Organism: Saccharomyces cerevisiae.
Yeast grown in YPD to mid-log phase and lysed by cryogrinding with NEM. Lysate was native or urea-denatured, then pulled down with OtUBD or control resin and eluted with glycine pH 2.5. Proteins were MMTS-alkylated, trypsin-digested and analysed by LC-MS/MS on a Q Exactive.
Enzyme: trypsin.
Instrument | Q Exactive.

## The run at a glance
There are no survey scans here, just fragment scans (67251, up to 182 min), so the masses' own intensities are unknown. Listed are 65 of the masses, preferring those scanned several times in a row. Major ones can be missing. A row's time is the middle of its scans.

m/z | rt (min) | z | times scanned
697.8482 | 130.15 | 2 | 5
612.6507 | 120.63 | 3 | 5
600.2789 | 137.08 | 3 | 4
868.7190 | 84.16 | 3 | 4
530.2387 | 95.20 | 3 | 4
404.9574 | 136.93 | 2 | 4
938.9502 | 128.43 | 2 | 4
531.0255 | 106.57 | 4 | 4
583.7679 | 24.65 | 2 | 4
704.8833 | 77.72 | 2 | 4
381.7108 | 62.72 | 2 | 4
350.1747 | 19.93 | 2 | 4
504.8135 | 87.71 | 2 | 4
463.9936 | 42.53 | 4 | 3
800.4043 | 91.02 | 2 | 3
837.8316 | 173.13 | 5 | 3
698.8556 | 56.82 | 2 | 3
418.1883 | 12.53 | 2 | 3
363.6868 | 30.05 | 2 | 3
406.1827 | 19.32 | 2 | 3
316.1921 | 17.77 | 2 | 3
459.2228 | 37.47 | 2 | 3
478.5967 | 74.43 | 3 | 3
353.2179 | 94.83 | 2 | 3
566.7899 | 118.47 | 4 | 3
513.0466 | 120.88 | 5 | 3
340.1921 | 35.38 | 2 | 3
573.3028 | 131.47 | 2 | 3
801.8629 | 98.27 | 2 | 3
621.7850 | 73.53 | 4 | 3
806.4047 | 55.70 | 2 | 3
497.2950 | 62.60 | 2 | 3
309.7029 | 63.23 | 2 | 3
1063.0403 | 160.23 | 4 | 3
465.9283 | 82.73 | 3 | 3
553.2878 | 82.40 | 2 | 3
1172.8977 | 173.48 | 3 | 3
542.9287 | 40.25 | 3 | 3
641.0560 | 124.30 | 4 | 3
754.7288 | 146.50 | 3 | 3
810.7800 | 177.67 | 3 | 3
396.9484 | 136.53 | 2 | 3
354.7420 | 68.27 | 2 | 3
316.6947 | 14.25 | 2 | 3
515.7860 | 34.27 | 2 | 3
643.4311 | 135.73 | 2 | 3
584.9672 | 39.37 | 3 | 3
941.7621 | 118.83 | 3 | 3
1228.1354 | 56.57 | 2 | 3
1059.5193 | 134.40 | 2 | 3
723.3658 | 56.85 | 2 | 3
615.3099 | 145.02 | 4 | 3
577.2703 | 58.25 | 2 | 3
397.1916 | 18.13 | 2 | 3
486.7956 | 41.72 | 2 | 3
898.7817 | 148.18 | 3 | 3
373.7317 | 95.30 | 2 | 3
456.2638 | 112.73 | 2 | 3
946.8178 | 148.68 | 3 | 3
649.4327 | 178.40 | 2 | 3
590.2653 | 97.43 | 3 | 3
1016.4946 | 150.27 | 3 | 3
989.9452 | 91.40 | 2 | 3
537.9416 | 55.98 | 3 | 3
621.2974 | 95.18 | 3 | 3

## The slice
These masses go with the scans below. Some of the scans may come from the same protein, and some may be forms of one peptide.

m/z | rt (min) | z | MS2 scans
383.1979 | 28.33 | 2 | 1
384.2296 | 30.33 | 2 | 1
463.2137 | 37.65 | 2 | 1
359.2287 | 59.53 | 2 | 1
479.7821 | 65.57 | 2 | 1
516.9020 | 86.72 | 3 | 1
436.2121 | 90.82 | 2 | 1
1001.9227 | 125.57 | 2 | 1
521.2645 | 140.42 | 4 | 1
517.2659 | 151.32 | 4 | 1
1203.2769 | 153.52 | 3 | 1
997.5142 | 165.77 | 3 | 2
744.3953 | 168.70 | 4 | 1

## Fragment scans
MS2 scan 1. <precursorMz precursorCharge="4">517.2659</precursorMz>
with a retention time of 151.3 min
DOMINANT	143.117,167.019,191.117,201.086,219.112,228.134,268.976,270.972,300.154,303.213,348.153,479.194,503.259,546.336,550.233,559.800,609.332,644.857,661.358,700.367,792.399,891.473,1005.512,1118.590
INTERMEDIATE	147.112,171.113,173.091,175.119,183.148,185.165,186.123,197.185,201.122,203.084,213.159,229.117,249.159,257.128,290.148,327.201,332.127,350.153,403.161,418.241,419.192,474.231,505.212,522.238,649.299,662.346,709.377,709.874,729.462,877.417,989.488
Best hit: FAEMAVEAVINVMDKDRK [0.99]
Annotation: 147.112 [y1]; 303.213 [y2]; 418.241 [y3]; 546.336 [y4]; 661.358 [y5]; 792.399 [y6]; 891.473 [y7]; 1005.512 [y8]; 503.259 [y8^2+]; 1118.590 [y9]; 559.800 [y9^2+]; 609.332 [y10^2+]; 644.857 [y11^2+]; 709.377 [y12^2+]; 219.112 [b2]; 348.153 [b3]; 479.194 [b4]; 550.233 [b5]; 649.299 [b6]; 700.367 [y12-H2O^2+]; 191.117 [a2]; 522.238 [a5]; 143.117 [int AV-CO]; 171.113 [int AV]; 173.091 [int AE-CO]; 185.165 [int VI-CO]; 201.086 [int AE]; 201.122 [int VE-CO]; 203.084 [int MA]; 213.159 [int VI]; 228.134 [int IN]; 229.117 [int VE]; 300.154 [int AVE]; 327.201 [int VIN]; 332.127 [int AEM]; 403.161 [int AEMA]

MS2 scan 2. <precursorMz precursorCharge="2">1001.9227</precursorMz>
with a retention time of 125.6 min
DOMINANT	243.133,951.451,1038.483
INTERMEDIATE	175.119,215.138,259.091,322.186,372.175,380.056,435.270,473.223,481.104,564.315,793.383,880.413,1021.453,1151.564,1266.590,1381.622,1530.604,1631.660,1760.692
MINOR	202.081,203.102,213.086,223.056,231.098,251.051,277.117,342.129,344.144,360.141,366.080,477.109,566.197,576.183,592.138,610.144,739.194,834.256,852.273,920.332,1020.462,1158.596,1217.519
Best hit: LEETC(mmts)DDISASNDELFR [0.99]
Annotation: 175.119 [y1]; 322.186 [y2]; 435.270 [y3]; 564.315 [y4]; 793.383 [y6]; 880.413 [y7]; 951.451 [y8]; 1038.483 [y9]; 1151.564 [y10]; 1266.590 [y11]; 1381.622 [y12]; 1530.604 [y13]; 1631.660 [y14]; 1760.692 [y15]; 243.133 [b2]; 372.175 [b3]; 473.223 [b4]; 852.273 [b7]; 1020.462 [y9-H2O]; 1021.453 [y9-NH3]; 834.256 [b7-H2O]; 215.138 [a2]; 202.081 [int SN]; 203.102 [int ET-CO]; 213.086 [int ET-H2O]; 223.056 [int TC(mmts)-CO]; 231.098 [int ET]; 251.051 [int TC(mmts)]; 259.091 [int EE]; 342.129 [int EET-H2O]; 344.144 [int DDI]; 360.141 [int EET]; 366.080 [int TC(mmts)D]; 380.056 [int C(mmts)DD]; 481.104 [int TC(mmts)DD]

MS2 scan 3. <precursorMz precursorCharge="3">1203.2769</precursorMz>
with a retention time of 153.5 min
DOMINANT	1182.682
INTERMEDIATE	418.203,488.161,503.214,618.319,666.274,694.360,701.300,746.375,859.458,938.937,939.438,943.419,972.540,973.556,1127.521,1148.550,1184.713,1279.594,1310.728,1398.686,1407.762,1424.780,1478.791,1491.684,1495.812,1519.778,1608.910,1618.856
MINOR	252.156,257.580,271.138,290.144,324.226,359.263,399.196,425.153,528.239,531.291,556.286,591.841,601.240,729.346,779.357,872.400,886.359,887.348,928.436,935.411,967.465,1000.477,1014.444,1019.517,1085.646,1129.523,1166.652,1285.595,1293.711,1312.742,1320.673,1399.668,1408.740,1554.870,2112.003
Best hit: (ac)-AARPQQPPMEMPDLSNAIVAQDEM(ox)GRPFIIVK [0.90]
Annotation: 359.263 [y3]; 1320.673 [y11]; 1519.778 [y13]; 1618.856 [y14]; 694.360 [b6]; 1019.517 [b9]; 1148.550 [b10]; 1279.594 [b11]; 1491.684 [b13]; 938.937 [b17^2+]; 1554.870 [y14-CH4SO]; 939.438 [b17^2+ M+1]

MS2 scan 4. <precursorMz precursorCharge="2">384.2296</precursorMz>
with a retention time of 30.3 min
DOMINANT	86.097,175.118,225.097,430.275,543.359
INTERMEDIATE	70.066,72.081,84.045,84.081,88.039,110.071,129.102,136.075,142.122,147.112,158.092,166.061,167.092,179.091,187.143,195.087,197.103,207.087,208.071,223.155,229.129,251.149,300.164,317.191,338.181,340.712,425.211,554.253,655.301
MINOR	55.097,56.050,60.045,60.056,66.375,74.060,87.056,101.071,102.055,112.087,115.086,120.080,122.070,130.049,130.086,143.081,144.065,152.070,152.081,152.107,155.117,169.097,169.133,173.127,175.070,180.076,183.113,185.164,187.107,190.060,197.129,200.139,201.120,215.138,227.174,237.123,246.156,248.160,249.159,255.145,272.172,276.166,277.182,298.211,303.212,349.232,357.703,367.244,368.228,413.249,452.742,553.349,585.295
Best hit: SHILAAR [0.99]
Annotation: 175.118 [y1]; 246.156 [y2]; 317.191 [y3]; 430.275 [y4]; 543.359 [y5]; 340.712 [y6^2+]; 225.097 [b2]; 338.181 [b3]; 158.092 [y1-NH3]; 229.129 [y2-NH3]; 300.164 [y3-NH3]; 413.249 [y4-NH3]; 207.087 [b2-H2O]; 60.045 [a1]; 197.103 [a2]; 115.086 [int AA-CO]; 143.081 [int AA]; 223.155 [int HI-CO]; 227.174 [int IL]; 251.149 [int HI]; 298.211 [int ILA]; 86.097 [imm. L/I]; 110.071 [imm. H]; 112.087 [imm. R-NH3]

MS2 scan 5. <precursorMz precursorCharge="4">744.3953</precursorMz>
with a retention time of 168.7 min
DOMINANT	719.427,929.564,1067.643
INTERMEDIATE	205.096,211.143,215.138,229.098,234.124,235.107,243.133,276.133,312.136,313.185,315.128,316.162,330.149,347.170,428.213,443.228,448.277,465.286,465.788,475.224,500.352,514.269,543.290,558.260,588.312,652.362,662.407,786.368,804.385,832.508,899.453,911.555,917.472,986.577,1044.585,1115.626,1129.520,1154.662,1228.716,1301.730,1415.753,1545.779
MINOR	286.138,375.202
Best hit: GFAQALDTIPMTLAENSGLDPIGTLSTLK [0.90]
Annotation: 448.277 [y4]; 662.407 [y6]; 719.427 [y7]; 832.508 [y8]; 929.564 [y9]; 465.286 [y9^2+]; 1044.585 [y10]; 1301.730 [y13]; 1415.753 [y14]; 205.096 [b2]; 276.133 [b3]; 475.224 [b5]; 588.312 [b6]; 804.385 [b8]; 917.472 [b9]; 911.555 [y9-H2O]; 786.368 [b8-H2O]; 899.453 [b9-H2O]; 211.143 [int IP]; 215.138 [int TI]; 229.098 [int PM]; 286.138 [int GLD]; 312.136 [int PMT-H2O]; 313.185 [int QAL]; 315.128 [int AEN]; 330.149 [int PMT]; 347.170 [int FAQ]; 428.213 [int QALD]; 443.228 [int TIPM]; 514.269 [int PMTLA]; 465.788 [y9^2+ M+1]

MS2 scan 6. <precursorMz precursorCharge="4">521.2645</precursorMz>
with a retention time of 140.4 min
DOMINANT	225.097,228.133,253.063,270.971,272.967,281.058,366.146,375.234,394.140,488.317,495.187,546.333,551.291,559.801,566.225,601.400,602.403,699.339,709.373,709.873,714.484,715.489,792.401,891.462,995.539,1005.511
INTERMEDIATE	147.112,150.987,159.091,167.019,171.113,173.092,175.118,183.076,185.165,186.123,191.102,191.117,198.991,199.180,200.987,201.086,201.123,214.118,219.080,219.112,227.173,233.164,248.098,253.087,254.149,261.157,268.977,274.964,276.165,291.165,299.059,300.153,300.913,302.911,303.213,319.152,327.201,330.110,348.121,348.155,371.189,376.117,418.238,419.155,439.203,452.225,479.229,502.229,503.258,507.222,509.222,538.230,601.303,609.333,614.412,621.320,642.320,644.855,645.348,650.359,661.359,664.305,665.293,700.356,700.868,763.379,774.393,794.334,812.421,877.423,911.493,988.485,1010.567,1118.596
Compared with scan 1, the neutral mass is about 15.99 Da heavier. The peaks in common include scan 1's y7, y8, y8^2+, y9, y9^2+, y10^2+, y11^2+ and y12^2+. Shifted by that mass: scan 1's b4 to 495.187, b5 to 566.225, b6 to 665.293.
Best hit: FAEM(ox)AVEAVINVMDKDRK [0.99]
Annotation: 147.112 [y1]; 303.213 [y2]; 418.238 [y3]; 546.333 [y4]; 661.359 [y5]; 792.401 [y6]; 891.462 [y7]; 1005.511 [y8]; 503.258 [y8^2+]; 1118.596 [y9]; 559.801 [y9^2+]; 609.333 [y10^2+]; 644.855 [y11^2+]; 709.373 [y12^2+]; 219.112 [b2]; 348.155 [b3]; 495.187 [b4]; 566.225 [b5]; 665.293 [b6]; 794.334 [b7]; 774.393 [y6-H2O]; 988.485 [y8-NH3]; 551.291 [y9-NH3^2+]; 502.229 [b5-CH4SO]; 191.117 [a2]; 538.230 [a5]; 300.153 [int AVE]; 327.201 [int VIN]; 330.110 [int AEM(ox)-H2O]; 348.121 [int AEM(ox)]; 371.189 [int AVEA]; 419.155 [int AEM(ox)A]; 709.873 [y12^2+ M+1]

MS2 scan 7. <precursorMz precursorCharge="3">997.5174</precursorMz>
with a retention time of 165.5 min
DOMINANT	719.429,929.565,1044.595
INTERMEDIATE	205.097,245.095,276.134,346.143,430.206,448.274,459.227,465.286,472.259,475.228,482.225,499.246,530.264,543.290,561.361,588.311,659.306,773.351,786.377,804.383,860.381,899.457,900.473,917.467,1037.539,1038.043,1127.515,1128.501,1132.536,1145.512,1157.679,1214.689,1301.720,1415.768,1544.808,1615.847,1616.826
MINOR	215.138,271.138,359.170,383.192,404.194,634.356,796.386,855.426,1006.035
Relative to scan 5, the neutral mass is about 15.98 Da heavier. Recurring here: that scan's b9, y4, y7, y9, y9^2+, y10, y13 and y14.
Best hit: GFAQALDTIPM(ox)TLAENSGLDPIGTLSTLK [0.99]
Annotation: 448.274 [y4]; 561.361 [y5]; 719.429 [y7]; 929.565 [y9]; 465.286 [y9^2+]; 1044.595 [y10]; 1157.679 [y11]; 1214.689 [y12]; 1301.720 [y13]; 1415.768 [y14]; 1544.808 [y15]; 1615.847 [y16]; 1037.539 [y20^2+]; 205.097 [b2]; 276.134 [b3]; 404.194 [b4]; 475.228 [b5]; 588.311 [b6]; 804.383 [b8]; 917.467 [b9]; 786.377 [b8-H2O]; 899.457 [b9-H2O]; 215.138 [int TI]; 245.095 [int PM(ox)]; 271.138 [int AQA]; 346.143 [int PM(ox)T]; 383.192 [int GLDP]; 459.227 [int TIPM(ox)]; 530.264 [int PM(ox)TLA]; 659.306 [int PM(ox)TLAE]; 1038.043 [y20^2+ M+1]

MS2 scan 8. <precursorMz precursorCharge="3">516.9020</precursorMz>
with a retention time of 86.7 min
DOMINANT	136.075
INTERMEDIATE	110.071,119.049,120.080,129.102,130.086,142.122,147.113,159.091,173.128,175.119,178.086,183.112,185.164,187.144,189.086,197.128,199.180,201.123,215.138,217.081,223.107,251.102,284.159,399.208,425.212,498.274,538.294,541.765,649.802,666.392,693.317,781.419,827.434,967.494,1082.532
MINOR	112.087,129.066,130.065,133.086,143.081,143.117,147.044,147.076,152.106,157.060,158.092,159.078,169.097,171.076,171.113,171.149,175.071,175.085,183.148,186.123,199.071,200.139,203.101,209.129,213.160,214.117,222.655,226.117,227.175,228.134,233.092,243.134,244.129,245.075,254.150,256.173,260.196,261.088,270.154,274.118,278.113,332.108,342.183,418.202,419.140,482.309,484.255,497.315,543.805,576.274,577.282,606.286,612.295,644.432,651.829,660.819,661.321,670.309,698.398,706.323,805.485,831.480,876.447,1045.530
Best hit: YSSEDWDKISYR [0.99]
Annotation: 175.119 [y1]; 425.212 [y3]; 538.294 [y4]; 666.392 [y5]; 781.419 [y6]; 967.494 [y7]; 484.255 [y7^2+]; 1082.532 [y8]; 541.765 [y8^2+]; 606.286 [y9^2+]; 649.802 [y10^2+]; 693.317 [y11^2+]; 251.102 [b2]; 158.092 [y1-NH3]; 233.092 [b2-H2O]; 223.107 [a2]; 147.076 [int SS-CO]; 157.060 [int SS-H2O]; 173.128 [int IS-CO]; 175.071 [int SS]; 183.112 [int IS-H2O]; 189.086 [int SE-CO]; 199.071 [int SE-H2O]; 201.123 [int IS]; 217.081 [int SE]; 244.129 [int DK]; 245.075 [int ED]; 332.108 [int SED]; 419.140 [int SSED]; 112.087 [imm. R-NH3]; 136.075 [imm. Y]; 159.091 [imm. W]

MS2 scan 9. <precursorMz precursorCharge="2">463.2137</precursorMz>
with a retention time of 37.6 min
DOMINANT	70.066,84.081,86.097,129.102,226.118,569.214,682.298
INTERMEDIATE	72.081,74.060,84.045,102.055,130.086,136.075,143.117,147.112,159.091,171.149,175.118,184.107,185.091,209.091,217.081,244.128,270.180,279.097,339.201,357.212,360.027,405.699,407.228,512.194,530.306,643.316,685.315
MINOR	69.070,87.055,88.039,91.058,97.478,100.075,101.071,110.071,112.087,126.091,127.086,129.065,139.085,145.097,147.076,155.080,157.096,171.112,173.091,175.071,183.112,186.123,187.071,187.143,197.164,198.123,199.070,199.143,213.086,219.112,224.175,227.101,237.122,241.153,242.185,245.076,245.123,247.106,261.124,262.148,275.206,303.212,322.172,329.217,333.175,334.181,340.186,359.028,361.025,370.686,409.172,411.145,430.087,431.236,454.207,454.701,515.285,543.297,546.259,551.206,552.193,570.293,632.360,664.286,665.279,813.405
Best hit: DKLGTC(mmts)SR [0.99]
Annotation: 175.118 [y1]; 262.148 [y2]; 411.145 [y3]; 512.194 [y4]; 569.214 [y5]; 682.298 [y6]; 405.699 [y7^2+]; 244.128 [b2]; 357.212 [b3]; 515.285 [b5]; 245.123 [y2-NH3]; 551.206 [y5-H2O]; 552.193 [y5-NH3]; 665.279 [y6-NH3]; 226.118 [b2-H2O]; 227.101 [b2-NH3]; 339.201 [b3-H2O]; 340.186 [b3-NH3]; 88.039 [a1]; 329.217 [a3]; 454.207 [parent-H2O^2+]; 454.701 [parent-NH3^2+]; 74.060 [imm. T]; 84.081 [imm. K-NH3]; 86.097 [imm. L/I]; 112.087 [imm. R-NH3]

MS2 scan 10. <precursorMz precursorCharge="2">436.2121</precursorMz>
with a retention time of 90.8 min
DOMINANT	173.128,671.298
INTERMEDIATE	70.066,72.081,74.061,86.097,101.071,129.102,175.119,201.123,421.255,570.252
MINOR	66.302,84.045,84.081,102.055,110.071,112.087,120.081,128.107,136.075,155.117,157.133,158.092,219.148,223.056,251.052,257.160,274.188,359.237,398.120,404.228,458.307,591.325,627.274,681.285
Best hit: TVTC(mmts)FVR [0.99]
Annotation: 175.119 [y1]; 274.188 [y2]; 421.255 [y3]; 570.252 [y4]; 671.298 [y5]; 201.123 [b2]; 158.092 [y1-NH3]; 257.160 [y2-NH3]; 404.228 [y3-NH3]; 74.061 [a1]; 173.128 [a2]; 223.056 [int TC(mmts)-CO]; 251.052 [int TC(mmts)]; 398.120 [int TC(mmts)F]; 72.081 [imm. V]; 112.087 [imm. R-NH3]; 120.081 [imm. F]

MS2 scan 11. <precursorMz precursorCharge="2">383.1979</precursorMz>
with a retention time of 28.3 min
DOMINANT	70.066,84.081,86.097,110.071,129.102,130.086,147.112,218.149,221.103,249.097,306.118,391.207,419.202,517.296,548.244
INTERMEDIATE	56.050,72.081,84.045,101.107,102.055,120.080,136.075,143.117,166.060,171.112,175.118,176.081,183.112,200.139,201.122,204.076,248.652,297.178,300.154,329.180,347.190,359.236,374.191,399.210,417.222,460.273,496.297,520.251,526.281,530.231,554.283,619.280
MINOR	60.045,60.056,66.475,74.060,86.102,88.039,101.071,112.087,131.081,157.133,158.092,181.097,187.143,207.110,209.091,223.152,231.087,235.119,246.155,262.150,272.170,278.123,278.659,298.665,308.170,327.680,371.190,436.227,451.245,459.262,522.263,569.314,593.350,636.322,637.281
Best hit: (pyro)-QHGLEAK [0.99]
Annotation: 147.112 [y1]; 218.149 [y2]; 347.190 [y3]; 460.273 [y4]; 517.296 [y5]; 327.680 [y6^2+]; 249.097 [b2]; 306.118 [b3]; 419.202 [b4]; 548.244 [b5]; 619.280 [b6]; 129.102 [y1-H2O]; 130.086 [y1-NH3]; 200.139 [y2-H2O]; 201.122 [y2-NH3]; 329.180 [y3-H2O]; 231.087 [b2-H2O]; 530.231 [b5-H2O]; 84.045 [a1]; 221.103 [a2]; 278.123 [a3]; 391.207 [a4]; 520.251 [a5]; 374.191 [parent-H2O^2+]; 143.117 [int GL-CO]; 171.112 [int GL]; 300.154 [int GLE]; 308.170 [int HGL]; 371.190 [int GLEA]; 84.081 [imm. K-NH3]; 86.097 [imm. L/I]; 101.071 [imm. Q]; 101.107 [imm. K]; 102.055 [imm. E]; 110.071 [imm. H]

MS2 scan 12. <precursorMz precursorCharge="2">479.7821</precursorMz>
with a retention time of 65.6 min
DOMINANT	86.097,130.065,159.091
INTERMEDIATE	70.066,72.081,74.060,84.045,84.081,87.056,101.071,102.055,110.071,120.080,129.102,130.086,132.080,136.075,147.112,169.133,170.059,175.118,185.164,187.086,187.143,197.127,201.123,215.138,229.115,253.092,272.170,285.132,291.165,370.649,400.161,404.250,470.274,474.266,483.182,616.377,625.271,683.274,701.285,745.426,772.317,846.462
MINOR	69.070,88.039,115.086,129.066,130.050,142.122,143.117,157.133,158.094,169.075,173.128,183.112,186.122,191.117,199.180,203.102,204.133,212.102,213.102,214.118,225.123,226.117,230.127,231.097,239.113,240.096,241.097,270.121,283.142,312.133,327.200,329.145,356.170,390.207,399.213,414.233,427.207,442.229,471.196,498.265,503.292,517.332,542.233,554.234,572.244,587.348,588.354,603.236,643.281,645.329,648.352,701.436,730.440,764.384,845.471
Best hit: IDNVIISGK [0.99]
Annotation: 147.112 [y1]; 204.133 [y2]; 291.165 [y3]; 404.250 [y4]; 517.332 [y5]; 730.440 [y7]; 845.471 [y8]; 229.115 [b2]; 442.229 [b4]; 129.102 [y1-H2O]; 130.086 [y1-NH3]; 186.122 [y2-H2O]; 414.233 [y8-H2O^2+]; 201.123 [a2]; 327.200 [int NVI]; 329.145 [int DNV]; 72.081 [imm. V]; 84.081 [imm. K-NH3]; 86.097 [imm. L/I]; 87.056 [imm. N]; 88.039 [imm. D]
Probably co-isolated: LTEIINTR [z=2] - 175.118 [y1]; 215.138 [b2]; 390.207 [y3]; 503.292 [y4]; 616.377 [y5]; 846.462 [y7]

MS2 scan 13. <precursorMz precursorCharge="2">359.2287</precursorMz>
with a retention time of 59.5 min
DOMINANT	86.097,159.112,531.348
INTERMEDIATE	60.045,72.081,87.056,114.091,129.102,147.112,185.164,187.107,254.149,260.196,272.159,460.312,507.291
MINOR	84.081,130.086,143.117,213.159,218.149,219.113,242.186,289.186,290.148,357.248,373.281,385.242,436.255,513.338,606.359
Best hit: SVASIIK [0.99]
Annotation: 147.112 [y1]; 260.196 [y2]; 373.281 [y3]; 460.312 [y4]; 531.348 [y5]; 187.107 [b2]; 129.102 [y1-H2O]; 130.086 [y1-NH3]; 242.186 [y2-H2O]; 513.338 [y5-H2O]; 60.045 [a1]; 159.112 [a2]; 254.149 [int ASI-H2O]; 272.159 [int ASI]; 385.242 [int ASII]; 72.081 [imm. V]; 84.081 [imm. K-NH3]; 86.097 [imm. L/I]
Probably co-isolated: LVAFAAK [z=2] - 213.159 [b2]; 218.149 [y2]; 289.186 [y3]; 436.255 [y4]; 507.291 [y5]; 606.359 [y6]

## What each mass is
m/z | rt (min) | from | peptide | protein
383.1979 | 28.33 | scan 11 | (pyro)-QHGLEAK | CCT5
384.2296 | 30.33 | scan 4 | SHILAAR | CCT5
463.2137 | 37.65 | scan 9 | DKLGTC(mmts)SR | CCT5
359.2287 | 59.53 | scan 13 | SVASIIK | CCT5
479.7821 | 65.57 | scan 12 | IDNVIISGK | CCT5
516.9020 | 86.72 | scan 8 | YSSEDWDKISYR | YVC1
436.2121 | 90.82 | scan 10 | TVTC(mmts)FVR | CCT5
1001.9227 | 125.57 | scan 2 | LEETC(mmts)DDISASNDELFR | CCT5
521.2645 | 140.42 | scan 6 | FAEM(ox)AVEAVINVMDKDRK | CCT5
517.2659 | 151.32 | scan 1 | FAEMAVEAVINVMDKDRK | CCT5
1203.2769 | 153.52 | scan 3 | (ac)-AARPQQPPMEMPDLSNAIVAQDEM(ox)GRPFIIVK | CCT5
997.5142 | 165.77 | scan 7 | GFAQALDTIPM(ox)TLAENSGLDPIGTLSTLK | CCT5
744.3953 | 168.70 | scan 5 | GFAQALDTIPMTLAENSGLDPIGTLSTLK | CCT5

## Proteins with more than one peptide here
- Scans 1, 2, 3, 4, 5, 6, 7, 9, 10, 11, 12 and 13: 10 peptides of T-complex protein 1 subunit epsilon (CCT5, P40413). These scans cover residues 2-33, 41-47, 49-62, 161-177, 200-217, 372-379, 403-409, 471-499 and 551-559 of its 562 residues.